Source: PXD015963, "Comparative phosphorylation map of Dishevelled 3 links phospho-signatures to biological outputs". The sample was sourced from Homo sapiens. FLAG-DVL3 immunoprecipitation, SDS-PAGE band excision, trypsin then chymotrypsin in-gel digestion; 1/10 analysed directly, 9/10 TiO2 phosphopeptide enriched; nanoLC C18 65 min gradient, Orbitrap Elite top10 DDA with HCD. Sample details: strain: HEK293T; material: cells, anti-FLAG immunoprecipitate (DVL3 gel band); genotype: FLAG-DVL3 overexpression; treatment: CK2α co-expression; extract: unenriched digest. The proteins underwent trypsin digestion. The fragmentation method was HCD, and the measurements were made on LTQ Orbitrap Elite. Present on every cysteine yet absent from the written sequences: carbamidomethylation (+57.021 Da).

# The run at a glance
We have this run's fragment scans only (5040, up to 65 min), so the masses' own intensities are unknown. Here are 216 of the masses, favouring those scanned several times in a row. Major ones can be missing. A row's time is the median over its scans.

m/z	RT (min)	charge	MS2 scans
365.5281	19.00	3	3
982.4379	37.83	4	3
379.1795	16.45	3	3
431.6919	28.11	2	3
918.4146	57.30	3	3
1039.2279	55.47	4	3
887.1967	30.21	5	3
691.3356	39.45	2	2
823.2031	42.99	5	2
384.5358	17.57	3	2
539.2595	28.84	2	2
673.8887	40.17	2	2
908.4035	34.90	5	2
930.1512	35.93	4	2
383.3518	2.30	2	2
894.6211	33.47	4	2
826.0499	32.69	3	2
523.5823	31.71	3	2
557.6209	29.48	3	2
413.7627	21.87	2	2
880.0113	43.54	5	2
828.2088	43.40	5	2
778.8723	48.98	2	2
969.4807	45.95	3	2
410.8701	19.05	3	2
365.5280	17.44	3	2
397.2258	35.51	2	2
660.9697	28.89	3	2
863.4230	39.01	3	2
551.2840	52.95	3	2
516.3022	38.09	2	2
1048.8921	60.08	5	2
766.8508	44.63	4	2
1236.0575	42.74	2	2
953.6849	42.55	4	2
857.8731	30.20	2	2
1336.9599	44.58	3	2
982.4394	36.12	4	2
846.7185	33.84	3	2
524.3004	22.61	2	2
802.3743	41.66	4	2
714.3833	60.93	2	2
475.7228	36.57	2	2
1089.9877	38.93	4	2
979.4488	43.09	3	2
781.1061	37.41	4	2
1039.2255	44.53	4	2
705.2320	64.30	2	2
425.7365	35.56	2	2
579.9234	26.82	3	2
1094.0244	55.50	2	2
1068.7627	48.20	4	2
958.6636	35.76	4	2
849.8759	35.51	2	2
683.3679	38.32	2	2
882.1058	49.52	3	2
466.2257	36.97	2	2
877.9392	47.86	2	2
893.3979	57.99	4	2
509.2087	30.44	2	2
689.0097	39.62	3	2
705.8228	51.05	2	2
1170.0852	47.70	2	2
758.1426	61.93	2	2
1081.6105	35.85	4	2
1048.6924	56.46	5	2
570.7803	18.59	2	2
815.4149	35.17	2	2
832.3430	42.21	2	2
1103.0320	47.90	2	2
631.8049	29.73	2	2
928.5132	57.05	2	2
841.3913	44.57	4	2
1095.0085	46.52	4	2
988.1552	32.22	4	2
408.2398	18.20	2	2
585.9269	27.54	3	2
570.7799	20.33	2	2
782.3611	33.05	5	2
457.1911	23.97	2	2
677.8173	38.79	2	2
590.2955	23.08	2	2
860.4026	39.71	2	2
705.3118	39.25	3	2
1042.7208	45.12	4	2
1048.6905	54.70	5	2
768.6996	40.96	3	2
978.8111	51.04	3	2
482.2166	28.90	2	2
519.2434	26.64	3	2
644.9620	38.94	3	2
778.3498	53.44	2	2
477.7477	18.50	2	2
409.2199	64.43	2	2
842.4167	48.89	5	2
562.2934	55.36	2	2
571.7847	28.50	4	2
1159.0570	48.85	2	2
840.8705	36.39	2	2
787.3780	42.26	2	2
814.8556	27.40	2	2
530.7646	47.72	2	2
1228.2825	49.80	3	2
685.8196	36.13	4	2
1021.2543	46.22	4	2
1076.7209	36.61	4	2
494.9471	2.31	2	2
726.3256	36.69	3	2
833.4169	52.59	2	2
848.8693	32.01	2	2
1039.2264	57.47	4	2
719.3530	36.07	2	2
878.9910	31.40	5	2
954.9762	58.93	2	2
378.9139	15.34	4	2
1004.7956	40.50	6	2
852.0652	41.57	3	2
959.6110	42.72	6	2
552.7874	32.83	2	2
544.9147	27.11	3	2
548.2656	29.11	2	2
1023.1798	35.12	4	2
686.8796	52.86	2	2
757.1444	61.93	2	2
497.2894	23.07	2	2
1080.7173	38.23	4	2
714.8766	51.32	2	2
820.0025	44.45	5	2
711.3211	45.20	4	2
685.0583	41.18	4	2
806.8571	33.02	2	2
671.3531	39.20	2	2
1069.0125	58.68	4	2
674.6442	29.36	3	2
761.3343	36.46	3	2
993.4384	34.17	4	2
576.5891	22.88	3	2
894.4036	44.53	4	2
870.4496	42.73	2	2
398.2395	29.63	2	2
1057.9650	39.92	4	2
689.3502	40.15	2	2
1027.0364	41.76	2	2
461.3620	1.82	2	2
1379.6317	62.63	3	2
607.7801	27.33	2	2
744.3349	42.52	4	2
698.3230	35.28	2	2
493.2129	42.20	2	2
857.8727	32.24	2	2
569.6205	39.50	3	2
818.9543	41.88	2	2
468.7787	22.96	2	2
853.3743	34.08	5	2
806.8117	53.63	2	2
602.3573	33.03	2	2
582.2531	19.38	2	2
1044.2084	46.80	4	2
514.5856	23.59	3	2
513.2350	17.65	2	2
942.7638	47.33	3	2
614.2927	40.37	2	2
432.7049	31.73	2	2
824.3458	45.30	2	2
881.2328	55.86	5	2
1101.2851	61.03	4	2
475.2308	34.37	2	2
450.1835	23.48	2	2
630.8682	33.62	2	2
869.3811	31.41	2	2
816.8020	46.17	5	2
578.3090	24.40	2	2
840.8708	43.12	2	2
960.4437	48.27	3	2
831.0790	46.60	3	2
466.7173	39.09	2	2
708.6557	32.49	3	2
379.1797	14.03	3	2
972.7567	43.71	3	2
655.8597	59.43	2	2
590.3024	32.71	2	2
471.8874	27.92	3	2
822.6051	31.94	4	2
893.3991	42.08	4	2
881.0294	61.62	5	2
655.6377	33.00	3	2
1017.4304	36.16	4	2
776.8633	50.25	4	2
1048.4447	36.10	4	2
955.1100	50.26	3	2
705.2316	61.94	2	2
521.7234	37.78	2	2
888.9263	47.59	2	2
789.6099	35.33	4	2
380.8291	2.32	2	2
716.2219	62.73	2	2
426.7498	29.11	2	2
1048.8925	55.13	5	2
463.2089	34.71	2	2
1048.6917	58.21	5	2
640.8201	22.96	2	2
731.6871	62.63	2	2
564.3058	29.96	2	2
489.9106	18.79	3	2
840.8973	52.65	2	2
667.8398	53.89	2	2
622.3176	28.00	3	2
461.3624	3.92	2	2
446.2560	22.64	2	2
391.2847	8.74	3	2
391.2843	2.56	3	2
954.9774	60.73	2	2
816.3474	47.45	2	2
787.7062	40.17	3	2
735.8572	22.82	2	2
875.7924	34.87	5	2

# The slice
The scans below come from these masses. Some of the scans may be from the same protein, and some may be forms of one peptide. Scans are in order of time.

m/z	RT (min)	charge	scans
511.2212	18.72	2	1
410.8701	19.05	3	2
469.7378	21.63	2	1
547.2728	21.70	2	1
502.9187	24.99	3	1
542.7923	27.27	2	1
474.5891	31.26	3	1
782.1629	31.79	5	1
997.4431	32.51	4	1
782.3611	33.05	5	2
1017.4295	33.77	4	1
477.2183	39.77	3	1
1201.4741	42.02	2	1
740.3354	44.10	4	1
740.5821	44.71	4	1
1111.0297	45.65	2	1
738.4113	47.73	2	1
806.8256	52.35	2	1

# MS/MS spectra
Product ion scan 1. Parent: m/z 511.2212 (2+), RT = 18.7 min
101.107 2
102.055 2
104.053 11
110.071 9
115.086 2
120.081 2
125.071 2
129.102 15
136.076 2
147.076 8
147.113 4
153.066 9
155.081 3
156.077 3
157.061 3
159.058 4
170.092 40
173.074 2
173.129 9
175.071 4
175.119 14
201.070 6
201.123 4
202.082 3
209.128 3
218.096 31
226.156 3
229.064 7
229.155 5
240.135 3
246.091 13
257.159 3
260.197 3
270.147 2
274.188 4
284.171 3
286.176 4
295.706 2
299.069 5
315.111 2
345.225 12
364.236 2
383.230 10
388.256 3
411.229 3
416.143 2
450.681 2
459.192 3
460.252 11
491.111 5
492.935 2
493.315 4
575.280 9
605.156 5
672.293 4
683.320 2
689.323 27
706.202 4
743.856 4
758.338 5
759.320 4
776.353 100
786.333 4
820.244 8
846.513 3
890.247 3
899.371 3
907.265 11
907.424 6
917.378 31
Putative IDs:
1) NMSNDDAVR, firm
Protein: Segment polarity protein dishevelled homolog DVL-3 (DVL3, Q92997) (or a close relative)
Ions assigned:
776.353: y(7)
218.096: a(2)
689.323: y(6)
175.119: y(1)
246.091: b(2)
345.225: y(3)
104.053: M immonium
460.252: y(4)
575.280: y(5)
229.064: b(2)-NH3
758.338: y(7)-H2O
274.188: y(2)
672.293: y(6)-NH3
759.320: y(7)-NH3
202.082: SN internal
257.159: y(2)-NH3
315.111: b(3)-H2O
416.143: NDDA internal

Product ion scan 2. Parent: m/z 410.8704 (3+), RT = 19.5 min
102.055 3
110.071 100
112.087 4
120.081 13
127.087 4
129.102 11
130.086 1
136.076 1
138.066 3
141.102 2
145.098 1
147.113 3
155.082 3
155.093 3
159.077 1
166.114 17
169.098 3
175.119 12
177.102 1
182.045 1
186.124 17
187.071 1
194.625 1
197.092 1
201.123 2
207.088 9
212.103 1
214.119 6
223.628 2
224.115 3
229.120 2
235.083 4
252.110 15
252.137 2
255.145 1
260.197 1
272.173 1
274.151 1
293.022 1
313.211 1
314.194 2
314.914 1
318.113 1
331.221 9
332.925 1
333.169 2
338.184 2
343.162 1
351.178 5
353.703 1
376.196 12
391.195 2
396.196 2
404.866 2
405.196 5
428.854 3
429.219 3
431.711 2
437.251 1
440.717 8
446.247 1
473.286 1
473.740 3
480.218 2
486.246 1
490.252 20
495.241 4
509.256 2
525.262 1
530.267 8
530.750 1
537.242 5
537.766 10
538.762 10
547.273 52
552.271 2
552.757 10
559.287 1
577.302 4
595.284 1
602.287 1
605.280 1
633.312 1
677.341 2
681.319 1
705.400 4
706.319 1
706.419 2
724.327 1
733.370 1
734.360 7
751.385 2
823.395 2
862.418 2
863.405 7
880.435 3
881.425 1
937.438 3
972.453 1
Putative IDs:
1) HNVEGFTDRR, firm
Protein: Segment polarity protein dishevelled homolog DVL-3 (DVL3, Q92997)
Ions assigned:
110.071: H immonium
547.273: y(9)(2+)
490.252: y(8)(2+)
186.124: NV-CO internal
166.114: y(2)(2+)
252.110: b(2)
120.081: F immonium
376.196: y(6)(2+)
175.119: y(1)
538.762: y(9)-NH3(2+)
331.221: y(2)
530.267: y(4)-NH3
440.717: y(7)(2+)
734.360: y(6)-NH3
863.405: y(7)-NH3
214.119: NV internal
405.196: precursor-NH3(3+)
537.242: b(5)
351.178: b(3)
112.087: R-NH3 immonium
235.083: b(2)-NH3
429.219: y(3)-NH3
880.435: y(7)
102.055: E immonium
224.115: a(2)
333.169: b(3)-H2O
404.866: precursor-H2O(3+)
751.385: y(6)
314.194: y(2)-NH3
677.341: y(5)-NH3
229.120: VE internal
201.123: VE-CO internal
862.418: y(7)-H2O
431.711: y(7)-H2O(2+)
480.218: b(4)
223.628: y(3)(2+)
343.162: NVE internal
313.211: y(2)-H2O
274.151: y(4)(2+)
159.077: EG-CO internal
446.247: y(3)
733.370: y(6)-H2O
187.071: EG internal

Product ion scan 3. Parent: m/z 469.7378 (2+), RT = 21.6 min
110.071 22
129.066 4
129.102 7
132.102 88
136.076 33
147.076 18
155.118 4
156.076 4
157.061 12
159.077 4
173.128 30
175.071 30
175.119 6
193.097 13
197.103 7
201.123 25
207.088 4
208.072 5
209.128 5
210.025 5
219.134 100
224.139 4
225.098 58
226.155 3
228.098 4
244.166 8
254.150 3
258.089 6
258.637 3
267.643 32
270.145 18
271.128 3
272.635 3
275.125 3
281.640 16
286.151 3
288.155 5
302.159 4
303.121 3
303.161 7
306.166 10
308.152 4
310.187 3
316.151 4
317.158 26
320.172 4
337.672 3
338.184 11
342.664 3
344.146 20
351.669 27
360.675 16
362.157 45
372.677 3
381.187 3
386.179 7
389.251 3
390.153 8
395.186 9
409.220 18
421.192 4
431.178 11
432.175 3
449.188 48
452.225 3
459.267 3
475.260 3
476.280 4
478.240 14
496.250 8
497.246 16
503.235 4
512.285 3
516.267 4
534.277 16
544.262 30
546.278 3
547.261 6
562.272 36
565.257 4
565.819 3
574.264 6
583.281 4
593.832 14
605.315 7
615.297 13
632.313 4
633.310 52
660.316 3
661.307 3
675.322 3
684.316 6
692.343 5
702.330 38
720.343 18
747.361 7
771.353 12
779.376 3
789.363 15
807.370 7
Putative IDs:
1) SHHSLASSL, firm
Protein: Segment polarity protein dishevelled homolog DVL-3 (DVL3, Q92997)
Ions assigned:
219.134: y(2)
132.102: y(1)
225.098: b(2)
633.310: b(6)
449.188: b(4)
362.157: b(3)
702.330: b(7)-H2O
562.272: b(5)
175.071: SS internal
544.262: b(5)-H2O
351.669: b(7)-H2O(2+)
317.158: b(6)(2+)
201.123: y(2)-H2O
110.071: H immonium
344.146: b(3)-H2O
720.343: b(7)
147.076: SS-CO internal
409.220: HSLA internal
281.640: b(5)(2+)
534.277: a(5)
360.675: b(7)(2+)
789.363: b(8)-H2O
615.297: b(6)-H2O
157.061: SS-H2O internal
338.184: HSL internal
431.178: b(4)-H2O
306.166: y(3)
395.186: b(8)-H2O(2+)
605.315: a(6)
807.370: b(8)
197.103: a(2)
692.343: a(7)
288.155: y(3)-H2O
159.077: AS internal
421.192: a(4)
207.088: b(2)-H2O
308.152: b(6)-H2O(2+)
320.172: HSL-H2O internal
272.635: b(5)-H2O(2+)
779.376: a(8)
275.125: HH internal

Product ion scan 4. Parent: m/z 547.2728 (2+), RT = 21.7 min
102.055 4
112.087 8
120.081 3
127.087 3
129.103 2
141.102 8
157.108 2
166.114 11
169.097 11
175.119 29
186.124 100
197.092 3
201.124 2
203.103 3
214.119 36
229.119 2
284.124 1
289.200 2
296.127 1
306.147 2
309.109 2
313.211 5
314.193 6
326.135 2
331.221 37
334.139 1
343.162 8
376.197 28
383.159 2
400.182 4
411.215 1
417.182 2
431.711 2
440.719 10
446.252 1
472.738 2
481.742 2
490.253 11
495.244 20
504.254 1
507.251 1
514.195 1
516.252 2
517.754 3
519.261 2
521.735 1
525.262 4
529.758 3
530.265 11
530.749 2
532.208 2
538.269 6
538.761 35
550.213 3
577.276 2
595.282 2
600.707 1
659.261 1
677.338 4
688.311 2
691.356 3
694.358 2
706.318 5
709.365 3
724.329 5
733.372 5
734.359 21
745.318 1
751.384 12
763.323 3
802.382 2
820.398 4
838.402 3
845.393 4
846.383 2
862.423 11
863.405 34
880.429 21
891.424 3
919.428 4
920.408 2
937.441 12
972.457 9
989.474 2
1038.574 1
Compared with scan 2, the neutral mass is about 137.06 Da lighter. Shared peaks include scan 2's y(1), y(2), y(3), y(6), y(6)(2+), y(7), y(7)(2+) and y(8)(2+). Moved by the same mass: that scan's b(3) to 214.119 (b(2) here), b(4) to 343.162 (b(3) here), b(5) to 400.182 (b(4) here).
Putative IDs:
1) NVEGFTDRR, firm
Protein: Segment polarity protein dishevelled homolog DVL-3 (DVL3, Q92997)
Ions assigned:
186.124: a(2)
331.221: y(2)
214.119: b(2)
538.761: precursor-NH3(2+)
863.405: y(7)-NH3
175.119: y(1)
376.197: y(6)(2+)
880.429: y(7)
734.359: y(6)-NH3
751.384: y(6)
530.265: y(4)-NH3
490.253: y(8)(2+)
862.423: y(7)-H2O
440.719: y(7)(2+)
112.087: R-NH3 immonium
343.162: b(3)
314.193: y(2)-NH3
538.269: precursor-H2O(2+)
733.372: y(6)-H2O
313.211: y(2)-H2O
400.182: b(4)
919.428: b(8)
102.055: E immonium
677.338: y(5)-NH3
120.081: F immonium
197.092: b(2)-NH3
763.323: b(7)
229.119: VE internal
326.135: b(3)-NH3
431.711: y(7)-H2O(2+)
306.147: GFT internal
694.358: y(5)
383.159: b(4)-NH3
201.124: VE-CO internal
481.742: y(8)-NH3(2+)
157.108: y(1)-H2O
334.139: EGF internal
745.318: b(7)-H2O
446.252: y(3)

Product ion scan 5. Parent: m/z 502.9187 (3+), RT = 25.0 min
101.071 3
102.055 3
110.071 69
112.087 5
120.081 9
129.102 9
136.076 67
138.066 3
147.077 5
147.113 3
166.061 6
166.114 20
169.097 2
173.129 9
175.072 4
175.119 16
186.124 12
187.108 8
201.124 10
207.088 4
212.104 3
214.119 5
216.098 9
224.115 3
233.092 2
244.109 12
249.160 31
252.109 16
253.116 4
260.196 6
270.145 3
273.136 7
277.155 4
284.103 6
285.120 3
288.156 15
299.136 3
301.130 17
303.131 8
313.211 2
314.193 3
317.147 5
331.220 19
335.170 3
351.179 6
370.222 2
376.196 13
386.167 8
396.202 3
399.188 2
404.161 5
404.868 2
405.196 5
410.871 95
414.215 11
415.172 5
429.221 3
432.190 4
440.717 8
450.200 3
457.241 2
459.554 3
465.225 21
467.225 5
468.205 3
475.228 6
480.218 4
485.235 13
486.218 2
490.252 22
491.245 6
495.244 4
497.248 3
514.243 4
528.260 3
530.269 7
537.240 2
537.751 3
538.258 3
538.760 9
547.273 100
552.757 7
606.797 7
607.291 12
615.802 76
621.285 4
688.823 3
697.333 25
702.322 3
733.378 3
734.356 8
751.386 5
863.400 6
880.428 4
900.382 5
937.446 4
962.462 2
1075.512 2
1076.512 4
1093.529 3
Against scan 2, the neutral mass is about 276.14 Da heavier. Recurring here: scan 2's y(2), y(2)(2+), y(6), y(6)(2+), y(7), y(7)(2+), y(8)(2+) and y(9)(2+). Shifted by that mass: scan 2's b(2) to 528.260 (b(4) here).
Putative IDs:
1) LYHNVEGFTDRR, firm
Protein: Segment polarity protein dishevelled homolog DVL-3 (DVL3, Q92997)
Ions assigned:
547.273: y(9)(2+)
410.871: y(10)(3+)
615.802: y(10)(2+)
110.071: H immonium
136.076: Y immonium
249.160: a(2)
697.333: y(11)(2+)
490.252: y(8)(2+)
465.225: y(11)(3+)
166.114: y(2)(2+)
331.220: y(2)
301.130: YH internal
252.109: HN internal
175.119: y(1)
376.196: y(6)(2+)
607.291: y(10)-NH3(2+)
186.124: NV-CO internal
414.215: b(3)
538.760: y(9)-NH3(2+)
120.081: F immonium
734.356: y(6)-NH3
440.717: y(7)(2+)
606.797: y(10)-H2O(2+)
273.136: YH-CO internal
530.269: y(4)-NH3
863.400: y(7)-NH3
351.179: HNV internal
214.119: NV internal
112.087: R-NH3 immonium
415.172: YHN internal
751.386: y(6)
480.218: HNVE internal
1076.512: y(9)-NH3
880.428: y(7)
514.243: YHNV internal
277.155: b(2)
528.260: b(4)
102.055: E immonium
429.221: y(3)-NH3
688.823: y(11)-NH3(2+)
314.193: y(2)-NH3
497.248: precursor-NH3(3+)
396.202: b(3)-H2O
733.378: y(6)-H2O
224.115: HN-CO internal
962.462: y(8)-NH3
313.211: y(2)-H2O

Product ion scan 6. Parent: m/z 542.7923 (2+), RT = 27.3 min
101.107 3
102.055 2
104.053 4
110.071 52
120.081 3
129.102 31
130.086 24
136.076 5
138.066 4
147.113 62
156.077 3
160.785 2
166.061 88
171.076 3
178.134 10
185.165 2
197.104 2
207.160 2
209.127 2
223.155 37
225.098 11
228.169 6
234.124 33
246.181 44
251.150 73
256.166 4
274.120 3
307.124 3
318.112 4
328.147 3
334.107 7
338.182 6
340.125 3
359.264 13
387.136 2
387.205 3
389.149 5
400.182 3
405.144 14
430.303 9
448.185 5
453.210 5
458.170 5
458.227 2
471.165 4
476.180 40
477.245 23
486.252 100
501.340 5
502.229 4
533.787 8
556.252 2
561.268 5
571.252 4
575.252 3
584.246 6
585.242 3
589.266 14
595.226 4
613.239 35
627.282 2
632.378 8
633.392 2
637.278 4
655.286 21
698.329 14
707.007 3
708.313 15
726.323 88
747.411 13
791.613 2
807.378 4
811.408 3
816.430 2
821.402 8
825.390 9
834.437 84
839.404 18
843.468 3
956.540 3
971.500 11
Putative IDs:
1) IHSDMAAIVK, firm
Protein: Segment polarity protein dishevelled homolog DVL-3 (DVL3, Q92997)
Ions assigned:
486.252: y(9)(2+)
726.323: b(7)
834.437: y(8)
251.150: b(2)
147.113: y(1)
110.071: H immonium
246.181: y(2)
223.155: a(2)
129.102: y(1)-H2O
130.086: y(1)-NH3
477.245: y(9)-H2O(2+)
655.286: b(6)
839.404: b(8)
708.313: b(7)-H2O
698.329: a(7)
405.144: SDMA internal
359.264: y(3)
747.411: y(7)
225.098: HS internal
971.500: y(9)
430.303: y(4)
632.378: y(6)
821.402: b(8)-H2O
533.787: precursor-H2O(2+)
334.107: SDM internal
584.246: b(5)
228.169: y(2)-H2O
338.182: b(3)
389.149: DMAA internal
501.340: y(5)
453.210: b(4)
104.053: M immonium
318.112: DMA internal
256.166: AAI internal
471.165: HSDM internal
637.278: b(6)-H2O
340.125: HSD internal
274.120: MAA internal
811.408: a(8)
387.205: MAAI internal
328.147: b(6)(2+)
101.107: K immonium
556.252: a(5)
816.430: y(8)-H2O
197.104: HS-CO internal

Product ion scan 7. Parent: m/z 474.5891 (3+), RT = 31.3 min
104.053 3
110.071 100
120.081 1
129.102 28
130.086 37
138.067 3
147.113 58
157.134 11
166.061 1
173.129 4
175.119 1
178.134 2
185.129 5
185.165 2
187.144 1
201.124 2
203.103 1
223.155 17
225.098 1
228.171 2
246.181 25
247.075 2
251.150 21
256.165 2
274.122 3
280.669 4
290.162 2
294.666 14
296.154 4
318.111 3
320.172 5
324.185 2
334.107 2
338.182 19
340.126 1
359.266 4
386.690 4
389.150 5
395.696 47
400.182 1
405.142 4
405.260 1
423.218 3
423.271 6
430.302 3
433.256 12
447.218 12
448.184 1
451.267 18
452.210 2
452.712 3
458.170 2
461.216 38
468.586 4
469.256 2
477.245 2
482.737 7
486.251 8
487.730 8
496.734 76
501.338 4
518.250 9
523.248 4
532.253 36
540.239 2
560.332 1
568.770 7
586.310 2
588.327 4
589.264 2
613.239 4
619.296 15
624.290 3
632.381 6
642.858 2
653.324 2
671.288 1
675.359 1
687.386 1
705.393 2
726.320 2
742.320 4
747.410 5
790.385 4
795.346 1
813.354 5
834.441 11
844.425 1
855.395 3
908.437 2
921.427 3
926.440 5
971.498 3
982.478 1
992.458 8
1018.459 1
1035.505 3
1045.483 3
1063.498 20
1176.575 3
Relative to scan 6, this peptide measures about 337.18 Da heavier. Shared peaks include scan 6's y(3), y(4), y(5), y(6), y(7), y(8), y(9) and y(9)(2+). Moved by the same mass: that scan's b(2) to 588.327 (b(5) here), b(3) to 675.359 (b(6) here), b(4) to 790.385 (b(7) here), b(5) to 921.427 (b(8) here), b(6) to 992.458 (b(9) here).
Putative IDs:
1) HLSIHSDMAAIVK, firm
Protein: Segment polarity protein dishevelled homolog DVL-3 (DVL3, Q92997)
Ions assigned:
110.071: H immonium
496.734: b(9)(2+)
147.113: y(1)
395.696: b(7)(2+)
461.216: b(8)(2+)
130.086: y(1)-NH3
532.253: b(10)(2+)
129.102: y(1)-H2O
246.181: y(2)
251.150: b(2)
1063.498: b(10)
338.182: b(3)
451.267: b(4)
223.155: a(2)
294.666: b(5)(2+)
433.256: b(4)-H2O
834.441: y(8)
157.134: AI-CO internal
486.251: y(9)(2+)
992.458: b(9)
487.730: b(9)-H2O(2+)
423.271: a(4)
632.381: y(6)
320.172: b(3)-H2O
389.150: DMAA internal
747.410: y(7)
185.129: AI internal
359.266: y(3)
173.129: LS-CO internal
523.248: b(10)-H2O(2+)
501.338: y(5)
386.690: b(7)-H2O(2+)
405.142: SDMA internal
588.327: b(5)
790.385: b(7)
468.586: precursor-H2O(3+)
104.053: M immonium
430.302: y(4)
274.122: MAA internal
921.427: b(8)
971.498: y(9)
1045.483: b(10)-H2O
318.111: DMA internal
1176.575: b(11)
1035.505: a(10)
256.165: AAI internal
642.858: y(12)(2+)
452.210: b(8)-H2O(2+)
586.310: y(11)(2+)
334.107: SDM internal
228.171: y(2)-H2O
201.124: LS internal
247.075: DM internal
477.245: y(9)-H2O(2+)
560.332: a(5)
225.098: HS internal
340.126: HSD internal
675.359: b(6)

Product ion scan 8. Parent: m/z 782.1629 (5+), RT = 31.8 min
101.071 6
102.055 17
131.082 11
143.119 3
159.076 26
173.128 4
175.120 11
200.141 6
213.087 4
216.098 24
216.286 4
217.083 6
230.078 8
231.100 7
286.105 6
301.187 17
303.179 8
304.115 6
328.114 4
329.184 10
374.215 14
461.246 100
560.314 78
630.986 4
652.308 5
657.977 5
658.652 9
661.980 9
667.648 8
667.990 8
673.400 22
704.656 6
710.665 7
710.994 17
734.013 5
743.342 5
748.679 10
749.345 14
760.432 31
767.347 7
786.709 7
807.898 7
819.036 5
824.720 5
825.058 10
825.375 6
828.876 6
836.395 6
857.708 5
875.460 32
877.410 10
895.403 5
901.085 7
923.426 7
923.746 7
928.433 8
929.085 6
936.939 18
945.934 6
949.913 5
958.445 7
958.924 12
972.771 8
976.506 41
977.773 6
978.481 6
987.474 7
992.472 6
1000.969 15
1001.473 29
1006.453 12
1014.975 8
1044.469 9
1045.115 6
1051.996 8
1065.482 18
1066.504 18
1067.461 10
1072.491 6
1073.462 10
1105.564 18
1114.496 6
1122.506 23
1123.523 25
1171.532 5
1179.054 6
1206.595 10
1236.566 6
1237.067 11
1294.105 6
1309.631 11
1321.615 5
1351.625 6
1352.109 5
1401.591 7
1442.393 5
Putative IDs:
1) TGGIGDSRPPSFHPHAGGGSQENLDNDTETDSLVSAQR, firm
Protein: Segment polarity protein dishevelled homolog DVL-3 (DVL3, Q92997)
Ions assigned:
461.246: y(4)
560.314: y(5)
976.506: y(9)
875.460: y(8)
760.432: y(7)
1001.473: b(21)(2+) iso1
159.076: b(2)
216.098: b(3)
1122.506: b(23)(2+)
673.400: y(6)
1105.564: y(10)
936.939: b(20)(2+)
1065.482: b(22)(2+)
102.055: E immonium
710.994: b(22)(3+) iso1
301.187: a(4)
1000.969: b(21)(2+)
374.215: y(3)
175.120: y(1)
1237.067: b(25)(2+) iso1
1309.631: b(13)
131.082: a(2)
748.679: b(23)(3+)
1206.595: y(11)
329.184: b(4)
825.058: b(25)(3+) iso1
303.179: y(2)
230.078: DN internal
928.433: b(20)-NH3(2+)
667.648: b(21)(3+)
710.665: b(22)(3+)
231.100: TE internal
767.347: y(14)-NH3(2+)
807.898: b(16)(2+)
836.395: b(17)(2+)
217.083: DT internal
304.115: TDS internal
101.071: Q immonium
1179.054: b(24)(2+)
977.773: b(29)(3+)
1236.566: b(25)(2+)
286.105: TDS-H2O internal
824.720: b(25)(3+)
652.308: y(12)-H2O(2+)
1321.615: y(12)
213.087: TE-H2O internal

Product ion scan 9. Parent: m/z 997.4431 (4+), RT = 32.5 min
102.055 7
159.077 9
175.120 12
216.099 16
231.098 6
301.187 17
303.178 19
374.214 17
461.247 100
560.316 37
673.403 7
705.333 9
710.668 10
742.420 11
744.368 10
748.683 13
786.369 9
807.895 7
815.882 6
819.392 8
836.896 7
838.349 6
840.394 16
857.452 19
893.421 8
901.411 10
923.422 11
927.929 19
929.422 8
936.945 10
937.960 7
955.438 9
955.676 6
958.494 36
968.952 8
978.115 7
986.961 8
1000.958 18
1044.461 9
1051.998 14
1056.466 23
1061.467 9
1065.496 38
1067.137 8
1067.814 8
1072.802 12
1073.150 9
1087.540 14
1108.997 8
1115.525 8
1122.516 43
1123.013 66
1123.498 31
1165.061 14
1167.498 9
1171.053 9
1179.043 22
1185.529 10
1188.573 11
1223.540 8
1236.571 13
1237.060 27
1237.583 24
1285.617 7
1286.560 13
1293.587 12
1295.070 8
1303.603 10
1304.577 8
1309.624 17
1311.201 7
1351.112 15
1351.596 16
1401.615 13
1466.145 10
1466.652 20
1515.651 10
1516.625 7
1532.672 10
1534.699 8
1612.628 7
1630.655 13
Compared with scan 8, this peptide measures about 79.97 Da heavier. Shared peaks include that scan's b(24)(2+), b(25)(2+), y(1), y(2), y(3), y(4), y(5) and y(6). Shifted by that mass: scan 8's y(7) to 840.394, y(8) to 955.438, y(9) to 1056.466, y(10) to 1185.529, y(11) to 1286.560.
Putative IDs:
1) TGGIGDSRPPSFHPHAGGGSQENLDNDTETDS(ph)LVSAQR, firm
Protein: Segment polarity protein dishevelled homolog DVL-3 (DVL3, Q92997)
Ions assigned:
461.247: y(4)
1123.013: b(23)(2+) iso1
1122.516: b(23)(2+)
1065.496: b(22)(2+)
560.316: y(5)
958.494: y(9)-H3PO4
1056.466: y(9)
1179.043: b(24)(2+)
1466.652: b(29)(2+) iso1
303.178: y(2)
857.452: y(8)-H3PO4
927.929: b(20)-H2O(2+)
1000.958: b(21)(2+)
374.214: y(3)
1309.624: b(13)
840.394: y(7)
216.099: b(3)
1351.112: b(27)(2+)
1087.540: y(10)-H3PO4
1401.615: y(12)
748.683: b(23)(3+)
1236.571: b(25)(2+)
1286.560: y(11)
1630.655: y(14)
175.120: y(1)
1293.587: b(26)(2+)
742.420: y(7)-H3PO4
1188.573: y(11)-H3PO4
1185.529: y(10)
744.368: b(8)
1515.651: y(13)
710.668: b(22)(3+)
936.945: b(20)(2+)
1532.672: y(14)-H3PO4
1303.603: y(12)-H3PO4
1466.145: b(29)(2+)
1167.498: y(10)-H2O
786.369: b(24)(3+)
159.077: b(2)
955.438: y(8)
893.421: b(19)(2+)
1612.628: y(14)-H2O
807.895: b(16)(2+)
102.055: E immonium
1516.625: y(28)-NH3(2+)
673.403: y(6)
231.098: TE internal

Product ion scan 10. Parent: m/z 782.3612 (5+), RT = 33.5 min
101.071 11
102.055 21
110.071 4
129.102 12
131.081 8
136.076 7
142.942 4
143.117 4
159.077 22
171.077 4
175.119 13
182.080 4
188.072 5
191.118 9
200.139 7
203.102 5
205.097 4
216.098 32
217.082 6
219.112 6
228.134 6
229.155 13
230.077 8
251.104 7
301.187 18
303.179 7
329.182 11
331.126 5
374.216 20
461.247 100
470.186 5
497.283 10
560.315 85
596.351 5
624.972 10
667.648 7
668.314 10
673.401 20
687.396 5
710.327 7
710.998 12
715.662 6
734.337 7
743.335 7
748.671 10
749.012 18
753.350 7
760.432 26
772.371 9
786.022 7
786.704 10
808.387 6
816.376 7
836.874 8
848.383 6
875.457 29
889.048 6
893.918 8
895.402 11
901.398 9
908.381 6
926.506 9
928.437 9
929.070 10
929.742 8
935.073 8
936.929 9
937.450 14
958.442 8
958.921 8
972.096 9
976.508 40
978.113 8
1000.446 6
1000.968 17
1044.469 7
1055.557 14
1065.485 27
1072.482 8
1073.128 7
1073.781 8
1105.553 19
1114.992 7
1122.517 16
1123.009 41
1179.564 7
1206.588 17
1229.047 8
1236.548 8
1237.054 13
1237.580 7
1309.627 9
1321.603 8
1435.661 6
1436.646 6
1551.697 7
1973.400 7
Putative IDs:
1) TGGIGDSRPPSFHPHAGGGSQEN(deam)LDNDTETDSLVSAQR, tentative
2) TGGIGDSRPPSFHPHAGGGSQENLDNDTETDSLVSAQR as its M+1 isotope, speculative
3) TGGIGDSRPPSFHPHAGGGSQENLDN(deam)DTETDSLVSAQR, speculative
Protein: Segment polarity protein dishevelled homolog DVL-3 (DVL3, Q92997)
Ions assigned for the first candidate:
461.247: y(4)
560.315: y(5)
1123.009: b(23)(2+)
976.508: y(9)
216.098: b(3)
875.457: y(8)
1065.485: b(22)(2+)
760.432: y(7)
159.077: b(2)
102.055: E immonium
374.216: y(3)
673.401: y(6)
1105.553: y(10)
749.012: b(23)(3+)
301.187: a(4)
1206.588: y(11)
1000.968: b(21)(2+)
175.119: y(1)
1237.054: b(25)(2+)
101.071: Q immonium
329.182: b(4)
786.704: b(24)(3+)
624.972: b(20)(3+)
901.398: b(27)(3+)
772.371: b(15)(2+)
928.437: b(20)-NH3(2+)
1309.627: b(13)
936.929: b(20)(2+)
935.073: b(28)(3+)
1321.603: y(12)
978.113: b(29)(3+)
230.077: DN internal
131.081: a(2)
1179.564: b(24)(2+)
303.179: y(2)
667.648: b(21)(3+)
228.134: GGI internal
217.082: DT internal
1435.661: y(13)
331.126: NDT internal
110.071: H immonium

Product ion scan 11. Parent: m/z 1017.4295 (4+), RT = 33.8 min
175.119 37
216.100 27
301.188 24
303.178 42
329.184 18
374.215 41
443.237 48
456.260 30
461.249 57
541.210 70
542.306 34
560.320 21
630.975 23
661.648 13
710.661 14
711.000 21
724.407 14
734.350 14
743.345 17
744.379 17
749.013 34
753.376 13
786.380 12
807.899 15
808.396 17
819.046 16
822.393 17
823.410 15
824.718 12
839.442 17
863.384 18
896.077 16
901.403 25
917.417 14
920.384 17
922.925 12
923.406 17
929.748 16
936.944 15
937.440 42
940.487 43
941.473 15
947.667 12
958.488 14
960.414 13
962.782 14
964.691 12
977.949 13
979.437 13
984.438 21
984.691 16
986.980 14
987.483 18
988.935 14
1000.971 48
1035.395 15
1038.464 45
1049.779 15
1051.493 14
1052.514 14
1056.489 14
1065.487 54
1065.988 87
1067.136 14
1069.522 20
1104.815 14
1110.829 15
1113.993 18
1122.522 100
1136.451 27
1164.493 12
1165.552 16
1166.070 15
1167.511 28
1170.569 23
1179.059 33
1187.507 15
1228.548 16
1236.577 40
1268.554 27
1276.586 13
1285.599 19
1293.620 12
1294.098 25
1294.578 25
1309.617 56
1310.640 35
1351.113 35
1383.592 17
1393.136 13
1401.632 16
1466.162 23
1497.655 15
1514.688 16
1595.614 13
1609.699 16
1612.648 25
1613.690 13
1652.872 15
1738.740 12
Relative to scan 9, the neutral mass is about 79.95 Da heavier. Recurring here: scan 9's b(24)(2+), b(24)(3+), b(25)(2+), b(27)(2+), b(29)(2+), y(1), y(2) and y(3). Shifted by that mass: scan 9's y(8) to 1035.395, y(13) to 1595.614.
Putative IDs:
1) TGGIGDSRPPSFHPHAGGGSQENLDNDTETDS(ph)LVS(ph)AQR, good
Protein: Segment polarity protein dishevelled homolog DVL-3 (DVL3, Q92997)
Ions assigned:
1122.522: b(23)(2+)
1065.988: b(22)(2+) iso1
541.210: y(4)
1309.617: b(13)
1065.487: b(22)(2+)
1000.971: b(21)(2+)
443.237: y(4)-H3PO4
1038.464: y(9)-H3PO4
303.178: y(2)
374.215: y(3)
1236.577: b(25)(2+)
175.119: y(1)
1351.113: b(27)(2+)
542.306: y(5)-H3PO4
1179.059: b(24)(2+)
1167.511: y(10)-H3PO4
1136.451: y(9)
216.100: b(3)
1268.554: y(11)-H3PO4
1612.648: y(14)-H3PO4
301.188: a(4)
1466.162: b(29)(2+)
711.000: b(22)(3+) iso1
329.184: b(4)
863.384: y(15)-H3PO4(2+)
1113.993: b(23)-NH3(2+)
920.384: y(16)-H3PO4(2+)
808.396: b(16)(2+) iso1
1383.592: y(12)-H3PO4
822.393: y(7)-H3PO4
1401.632: b(28)(2+)
936.944: b(20)(2+)
1049.779: b(31)(3+)
823.410: b(9)-H2O
1035.395: y(8)
807.899: b(16)(2+)
710.661: b(22)(3+)
1056.489: b(22)-H2O(2+)
1393.136: b(28)-NH3(2+)
1595.614: y(13)
1613.690: y(29)(2+)
753.376: y(6)
824.718: b(25)(3+)
786.380: b(24)(3+)

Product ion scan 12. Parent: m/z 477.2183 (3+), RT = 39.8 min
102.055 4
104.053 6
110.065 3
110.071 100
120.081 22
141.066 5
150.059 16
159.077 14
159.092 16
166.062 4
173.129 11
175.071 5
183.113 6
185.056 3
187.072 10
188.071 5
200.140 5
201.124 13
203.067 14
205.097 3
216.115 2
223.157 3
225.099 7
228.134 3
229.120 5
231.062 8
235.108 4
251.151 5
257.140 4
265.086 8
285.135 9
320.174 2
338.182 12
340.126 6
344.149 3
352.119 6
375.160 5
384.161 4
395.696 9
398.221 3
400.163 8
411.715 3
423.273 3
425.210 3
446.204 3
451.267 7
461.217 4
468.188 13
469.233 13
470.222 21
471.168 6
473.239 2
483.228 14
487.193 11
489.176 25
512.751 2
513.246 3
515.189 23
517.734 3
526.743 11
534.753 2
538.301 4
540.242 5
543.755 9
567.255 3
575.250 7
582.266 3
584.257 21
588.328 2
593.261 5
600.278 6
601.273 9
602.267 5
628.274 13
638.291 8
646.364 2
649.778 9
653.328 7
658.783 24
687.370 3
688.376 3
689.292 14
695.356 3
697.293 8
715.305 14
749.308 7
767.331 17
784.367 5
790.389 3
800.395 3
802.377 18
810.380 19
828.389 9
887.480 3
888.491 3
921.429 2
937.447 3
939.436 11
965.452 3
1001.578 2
Putative IDs:
1) LDDFHLSIHSDM, firm
Protein: Segment polarity protein dishevelled homolog DVL-3 (DVL3, Q92997)
Ions assigned:
110.071: H immonium
489.176: y(4)
658.783: y(11)(2+)
515.189: DDFH internal
120.081: F immonium
470.222: y(8)(2+)
584.257: y(5)-H2O
810.380: b(7)-H2O
802.377: y(7)
150.059: y(1)
689.292: y(6)
203.067: SD internal
201.124: a(2)
628.274: b(5)
338.182: HLS internal
939.436: y(8)
828.389: b(7)
543.755: y(9)(2+)
285.135: FH internal
601.273: y(10)(2+)
649.778: y(11)-H2O(2+)
231.062: DD internal
400.163: DFH internal
265.086: y(2)
451.267: HLSI internal
225.099: HS internal
340.126: HSD internal
104.053: M immonium
600.278: a(5)
352.119: y(3)
471.168: y(4)-H2O
229.120: b(2)
784.367: y(7)-H2O
251.151: HL internal
602.267: y(5)
175.071: SD-CO internal
461.217: y(8)-H2O(2+)
257.140: FH-CO internal
223.157: HL-CO internal
800.395: a(7)
513.246: DFHL internal
398.221: FHL internal
344.149: b(3)
185.056: SD-H2O internal
534.753: y(9)-H2O(2+)
320.174: HLS-H2O internal
921.429: y(8)-H2O

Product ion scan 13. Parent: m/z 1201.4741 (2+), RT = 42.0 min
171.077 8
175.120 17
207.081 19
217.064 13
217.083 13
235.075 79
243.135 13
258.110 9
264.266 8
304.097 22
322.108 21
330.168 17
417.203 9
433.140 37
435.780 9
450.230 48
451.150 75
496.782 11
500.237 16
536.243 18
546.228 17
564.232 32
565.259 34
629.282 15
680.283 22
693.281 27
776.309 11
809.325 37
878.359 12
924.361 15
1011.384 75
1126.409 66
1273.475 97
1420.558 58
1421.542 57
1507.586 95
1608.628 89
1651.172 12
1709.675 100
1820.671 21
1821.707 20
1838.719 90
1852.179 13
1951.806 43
Putative IDs:
1) M(ox)SSELETTSFFDSDEDDSTSR, firm
Protein: Segment polarity protein dishevelled homolog DVL-3 (DVL3, Q92997)
Ions assigned:
1709.675: y(15)
1273.475: y(11)
1507.586: y(13)
1838.719: y(16)
1608.628: y(14)
235.075: b(2)
451.150: b(4)
1011.384: y(9)
1126.409: y(10)
1420.558: y(12)
450.230: y(4)
1951.806: y(17)
433.140: b(4)-H2O
809.325: y(7)
565.259: y(5)
564.232: b(5)
693.281: b(6)
304.097: b(3)-H2O
680.283: y(6)
322.108: b(3)
1821.707: y(16)-NH3
207.081: a(2)
330.168: SEL internal
175.120: y(1)
546.228: b(5)-H2O
500.237: b(5)-CH4SO
924.361: y(8)
217.064: b(2)-H2O
243.135: EL internal
217.083: SE internal
776.309: b(7)-H2O
258.110: b(3)-CH4SO
171.077: b(2)-CH4SO

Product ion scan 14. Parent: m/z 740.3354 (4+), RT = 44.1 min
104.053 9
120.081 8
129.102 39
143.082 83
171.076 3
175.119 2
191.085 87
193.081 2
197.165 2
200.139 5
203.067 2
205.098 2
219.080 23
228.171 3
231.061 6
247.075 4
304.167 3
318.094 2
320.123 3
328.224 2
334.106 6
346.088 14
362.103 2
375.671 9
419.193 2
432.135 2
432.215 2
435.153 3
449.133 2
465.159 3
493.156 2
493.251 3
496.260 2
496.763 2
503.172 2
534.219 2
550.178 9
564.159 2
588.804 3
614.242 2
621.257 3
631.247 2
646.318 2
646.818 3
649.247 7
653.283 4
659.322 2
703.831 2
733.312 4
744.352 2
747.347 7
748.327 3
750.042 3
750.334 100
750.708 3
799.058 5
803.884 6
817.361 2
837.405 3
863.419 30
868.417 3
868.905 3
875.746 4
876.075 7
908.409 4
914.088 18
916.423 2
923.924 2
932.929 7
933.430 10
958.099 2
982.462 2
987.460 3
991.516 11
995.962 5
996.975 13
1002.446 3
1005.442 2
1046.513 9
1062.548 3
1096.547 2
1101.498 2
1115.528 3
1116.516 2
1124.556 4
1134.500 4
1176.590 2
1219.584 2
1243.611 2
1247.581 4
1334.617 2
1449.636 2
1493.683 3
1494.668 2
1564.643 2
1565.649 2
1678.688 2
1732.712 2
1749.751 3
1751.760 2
Putative IDs:
1) SMDDDFGVVKEEISDDNAKLPCFNGR, firm
Protein: Segment polarity protein dishevelled homolog DVL-3 (DVL3, Q92997)
Ions assigned:
750.334: y(6)
191.085: a(2)
863.419: y(7)
219.080: b(2)
914.088: y(24)(3+)
346.088: DDD internal
996.975: y(17)(2+)
991.516: y(8)
933.430: y(16)(2+) iso1
375.671: y(6)(2+)
1046.513: y(18)(2+)
104.053: M immonium
120.081: F immonium
747.347: y(13)(2+)
932.929: y(16)(2+)
876.075: y(23)(3+) iso1
334.106: b(3)
231.061: DD internal
803.884: y(14)(2+)
200.139: AK internal
799.058: y(21)(3+)
653.283: y(5)
247.075: MD internal
875.746: y(23)(3+)
1124.556: y(20)(2+)
733.312: y(6)-NH3
868.417: y(15)(2+)
1493.683: y(13)
228.171: VK internal
320.123: DFG internal
435.153: DDFG internal
1062.548: y(9)
837.405: y(22)(3+)
493.251: y(4)
646.818: y(11)(2+) iso1
750.042: y(20)(3+)
588.804: y(10)(2+)
304.167: FGV internal
496.763: y(8)(2+) iso1
203.067: SD internal
432.215: y(7)(2+)
496.260: y(8)(2+)
646.318: y(11)(2+)
318.094: SDD internal
493.156: DDDF internal
564.159: b(5)
419.193: DFGV internal
432.135: SDDN internal
205.098: FG internal
362.103: MDD internal
923.924: y(16)-H2O(2+)
703.831: y(12)(2+)
449.133: b(4)
1176.590: y(10)
175.119: y(1)

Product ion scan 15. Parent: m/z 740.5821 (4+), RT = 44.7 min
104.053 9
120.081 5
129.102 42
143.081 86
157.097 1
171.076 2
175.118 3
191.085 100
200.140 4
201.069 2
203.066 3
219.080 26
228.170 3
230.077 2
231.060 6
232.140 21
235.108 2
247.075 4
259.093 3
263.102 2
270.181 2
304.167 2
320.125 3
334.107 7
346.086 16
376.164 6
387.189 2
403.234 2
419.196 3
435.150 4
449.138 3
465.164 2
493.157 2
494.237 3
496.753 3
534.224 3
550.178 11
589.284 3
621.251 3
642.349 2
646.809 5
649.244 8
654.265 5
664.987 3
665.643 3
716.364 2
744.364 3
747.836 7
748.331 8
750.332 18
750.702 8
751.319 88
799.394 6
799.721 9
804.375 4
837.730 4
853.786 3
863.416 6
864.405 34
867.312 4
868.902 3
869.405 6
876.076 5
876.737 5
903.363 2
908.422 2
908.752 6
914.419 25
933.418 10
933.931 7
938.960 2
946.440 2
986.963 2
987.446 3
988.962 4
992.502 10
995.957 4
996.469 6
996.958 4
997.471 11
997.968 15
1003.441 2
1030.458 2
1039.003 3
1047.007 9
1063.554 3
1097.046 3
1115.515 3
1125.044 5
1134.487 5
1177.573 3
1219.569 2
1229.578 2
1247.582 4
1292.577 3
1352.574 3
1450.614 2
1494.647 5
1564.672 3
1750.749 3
Relative to scan 14, this peptide measures about 0.99 Da heavier. Recurring here: that scan's b(2), b(3), b(4) and y(1). Moved by the same mass, divided by the ion's charge: that scan's y(4) to 494.237, y(5) to 654.265, y(6) to 751.319, y(6)(2+) to 376.164, y(7) to 864.405.
Putative IDs:
1) SMDDDFGVVKEEISDDNAKLPCFN(deam)GR, firm
Protein: Segment polarity protein dishevelled homolog DVL-3 (DVL3, Q92997)
Ions assigned:
191.085: a(2)
751.319: y(6)
129.102: GV-CO internal
864.405: y(7)
219.080: b(2)
914.419: y(24)(3+)
232.140: y(2)
346.086: DDD internal
997.968: y(17)(2+) iso1
997.471: y(17)(2+)
933.418: y(16)(2+)
992.502: y(8)
1047.007: y(18)(2+)
104.053: M immonium
748.331: y(13)(2+) iso1
747.836: y(13)(2+)
334.107: b(3)
376.164: y(6)(2+)
869.405: y(15)(2+) iso1
231.060: DD internal
799.394: y(21)(3+)
1494.647: y(13)
120.081: F immonium
876.076: y(23)(3+)
654.265: y(5)
646.809: y(11)(2+)
1125.044: y(20)(2+)
804.375: y(14)(2+)
837.730: y(22)(3+)
200.140: AK internal
1247.582: y(22)-NH3(2+)
247.075: MD internal
435.150: DDFG internal
988.962: y(17)-NH3(2+)
867.312: b(8)
868.902: y(15)(2+)
1063.554: y(9)
1177.573: y(10)
228.170: VK internal
589.284: y(10)(2+)
320.125: DFG internal
494.237: y(4)
1352.574: b(12)
449.138: b(4)
496.753: y(8)(2+)
419.196: DFGV internal
203.066: SD internal
175.118: y(1)
259.093: EE internal
493.157: DDDF internal
403.234: FGVV internal
387.189: KEE internal
201.069: b(2)-H2O
304.167: FGV internal
230.077: DN internal
263.102: DF internal
235.108: DF-CO internal
157.097: GV internal

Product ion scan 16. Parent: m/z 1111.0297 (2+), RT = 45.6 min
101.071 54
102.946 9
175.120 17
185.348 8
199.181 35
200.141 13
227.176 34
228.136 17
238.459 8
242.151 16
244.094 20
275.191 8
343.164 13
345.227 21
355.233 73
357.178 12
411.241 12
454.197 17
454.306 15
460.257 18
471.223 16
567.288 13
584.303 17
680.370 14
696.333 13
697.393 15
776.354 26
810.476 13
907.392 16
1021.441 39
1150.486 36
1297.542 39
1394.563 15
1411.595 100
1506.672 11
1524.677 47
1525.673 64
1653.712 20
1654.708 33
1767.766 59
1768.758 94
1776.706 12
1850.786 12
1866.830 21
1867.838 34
Relative to scan 1, the neutral mass is about 1199.62 Da heavier. Shared peaks include that scan's y(1), y(3), y(4) and y(7).
Putative IDs:
1) LLQVNEINFENMSNDDAVR, firm
Protein: Segment polarity protein dishevelled homolog DVL-3 (DVL3, Q92997)
Ions assigned:
1411.595: y(12)
1768.758: y(15) iso1
355.233: b(3)
1525.673: y(13) iso1
1767.766: y(15)
101.071: Q immonium
1524.677: y(13)
1021.441: y(9)
1297.542: y(11)
1150.486: y(10)
199.181: a(2)
1867.838: y(16) iso1
227.176: b(2)
1654.708: y(14) iso1
776.354: y(7)
345.227: y(3)
1866.830: y(16)
244.094: NE internal
1653.712: y(14)
460.257: y(4)
175.120: y(1)
228.136: QV internal
242.151: LQ internal
471.223: QVNE internal
907.392: y(8)
454.306: b(4)
697.393: b(6)
1394.563: y(12)-NH3
680.370: b(6)-NH3
810.476: b(7)
200.141: QV-CO internal
343.164: VNE internal
357.178: NEI internal
1506.672: y(13)-H2O

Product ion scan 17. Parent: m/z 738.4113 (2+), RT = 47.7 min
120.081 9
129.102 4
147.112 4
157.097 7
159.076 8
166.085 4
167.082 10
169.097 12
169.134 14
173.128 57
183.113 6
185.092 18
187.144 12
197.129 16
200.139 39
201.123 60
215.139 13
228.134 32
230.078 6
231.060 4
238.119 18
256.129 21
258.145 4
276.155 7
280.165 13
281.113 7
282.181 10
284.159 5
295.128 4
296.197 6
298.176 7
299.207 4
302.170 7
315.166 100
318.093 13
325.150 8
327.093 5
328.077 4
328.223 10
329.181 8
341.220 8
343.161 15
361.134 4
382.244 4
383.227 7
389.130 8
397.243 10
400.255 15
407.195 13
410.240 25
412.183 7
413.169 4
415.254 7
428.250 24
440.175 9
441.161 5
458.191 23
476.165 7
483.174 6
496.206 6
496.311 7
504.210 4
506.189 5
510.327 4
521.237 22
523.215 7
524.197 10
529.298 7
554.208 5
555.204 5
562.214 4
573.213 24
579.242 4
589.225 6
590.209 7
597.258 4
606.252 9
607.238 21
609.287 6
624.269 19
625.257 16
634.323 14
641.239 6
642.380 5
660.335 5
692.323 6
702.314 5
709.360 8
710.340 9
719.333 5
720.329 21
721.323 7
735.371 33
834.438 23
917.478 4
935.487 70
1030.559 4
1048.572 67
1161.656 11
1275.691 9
Putative IDs:
1) SLNIITVTLNMEK, firm
Protein: Segment polarity protein dishevelled homolog DVL-3 (DVL3, Q92997) (or a close relative)
Ions assigned:
315.166: b(3)
935.487: y(8)
1048.572: y(9)
201.123: b(2)
173.128: a(2)
200.139: LN-CO internal
735.371: y(6)
228.134: LN internal
410.240: b(4)-H2O
428.250: b(4)
834.438: y(7)
521.237: y(4)
197.129: IT-H2O internal
400.255: a(4)
634.323: y(5)
215.139: IT internal
407.195: y(3)
187.144: IT-CO internal
1161.656: y(10)
328.223: IIT internal
1275.691: y(11)
329.181: TLN internal
341.220: LNI internal
302.170: TVT internal
415.254: ITVT internal
276.155: y(2)
183.113: b(2)-H2O
642.380: b(6)
284.159: TVT-H2O internal
129.102: y(1)-H2O
504.210: y(4)-NH3
258.145: y(2)-H2O
147.112: y(1)
1030.559: y(9)-H2O
917.478: y(8)-H2O

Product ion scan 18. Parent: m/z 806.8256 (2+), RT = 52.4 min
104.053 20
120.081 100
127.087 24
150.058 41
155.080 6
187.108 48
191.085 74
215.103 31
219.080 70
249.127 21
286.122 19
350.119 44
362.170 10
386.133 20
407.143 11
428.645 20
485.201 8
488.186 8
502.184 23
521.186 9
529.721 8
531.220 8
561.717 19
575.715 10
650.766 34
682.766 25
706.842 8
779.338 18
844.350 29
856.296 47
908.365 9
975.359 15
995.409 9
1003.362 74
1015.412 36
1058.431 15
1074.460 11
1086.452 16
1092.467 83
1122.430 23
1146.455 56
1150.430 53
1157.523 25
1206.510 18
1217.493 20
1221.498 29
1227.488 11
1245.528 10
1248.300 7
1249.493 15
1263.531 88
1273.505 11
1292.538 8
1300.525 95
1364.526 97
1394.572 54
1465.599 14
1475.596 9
Putative IDs:
1) M(ox)AMGNPSEFFVDVM, carrying a sodium ion in place of a proton (+21.982 Da) at an undetermined site, good
Protein: Segment polarity protein dishevelled homolog DVL-3 (DVL3, Q92997) (or a close relative)
Ions assigned:
120.081: F immonium
1364.526: b(12)
1300.525: b(12)-CH4SO
1263.531: y(11)
1092.467: y(9)
191.085: a(2)
1003.362: b(9)
219.080: b(2)
1394.572: y(12)
1150.430: b(10)
187.108: VD-CO internal
856.296: b(8)
350.119: b(3)
150.058: y(1)
215.103: VD internal
1221.498: a(11)
1122.430: a(10)
249.127: y(2)
104.053: M immonium
386.133: SE(na)F internal
286.122: b(3)-CH4SO
1206.510: y(10)
1249.493: b(11)
1465.599: y(13)
407.143: b(4)
1074.460: y(9)-H2O
362.170: FVD internal
1245.528: y(11)-H2O
521.186: b(5)
995.409: y(8)
155.080: b(2)-CH4SO

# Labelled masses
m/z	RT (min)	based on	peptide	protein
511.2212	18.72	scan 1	NMSNDDAVR	DVL3 (or a close relative)
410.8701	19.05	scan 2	HNVEGFTDRR	DVL3
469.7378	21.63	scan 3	SHHSLASSL	DVL3
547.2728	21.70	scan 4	NVEGFTDRR	DVL3
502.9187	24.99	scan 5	LYHNVEGFTDRR	DVL3
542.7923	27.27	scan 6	IHSDMAAIVK	DVL3
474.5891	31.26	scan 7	HLSIHSDMAAIVK	DVL3
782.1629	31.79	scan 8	TGGIGDSRPPSFHPHAGGGSQENLDNDTETDSLVSAQR	DVL3
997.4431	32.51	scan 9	TGGIGDSRPPSFHPHAGGGSQENLDNDTETDS(ph)LVSAQR	DVL3
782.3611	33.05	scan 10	TGGIGDSRPPSFHPHAGGGSQEN(deam)LDNDTETDSLVSAQR (modification uncertain)	DVL3
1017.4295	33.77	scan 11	TGGIGDSRPPSFHPHAGGGSQENLDNDTETDS(ph)LVS(ph)AQR	DVL3
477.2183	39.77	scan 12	LDDFHLSIHSDM	DVL3
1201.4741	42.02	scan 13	M(ox)SSELETTSFFDSDEDDSTSR	DVL3
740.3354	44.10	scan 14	SMDDDFGVVKEEISDDNAKLPCFNGR	DVL3
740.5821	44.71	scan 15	SMDDDFGVVKEEISDDNAKLPCFN(deam)GR	DVL3
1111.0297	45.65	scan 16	LLQVNEINFENMSNDDAVR	DVL3
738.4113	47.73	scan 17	SLNIITVTLNMEK	DVL3 (or a close relative)
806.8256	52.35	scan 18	M(ox)AMGNPSEFFVDVM with a sodium ion in place of a proton (+21.982 Da) (unlocalised)	DVL3 (or a close relative)

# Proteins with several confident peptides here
- Scans 1, 2, 3, 4, 5, 6, 7, 8, 9, 10, 11, 12, 13, 14, 15, 16, 17 and 18: 14 peptides of Segment polarity protein dishevelled homolog DVL-3 (DVL3, Q92997). These scans cover residues 48-73, 106-143, 180-200, 244-256, 299-317, 401-417, 451-462, 636-644 and 703-716 of its 716 residues. 3 of the peptides could also come from a close relative.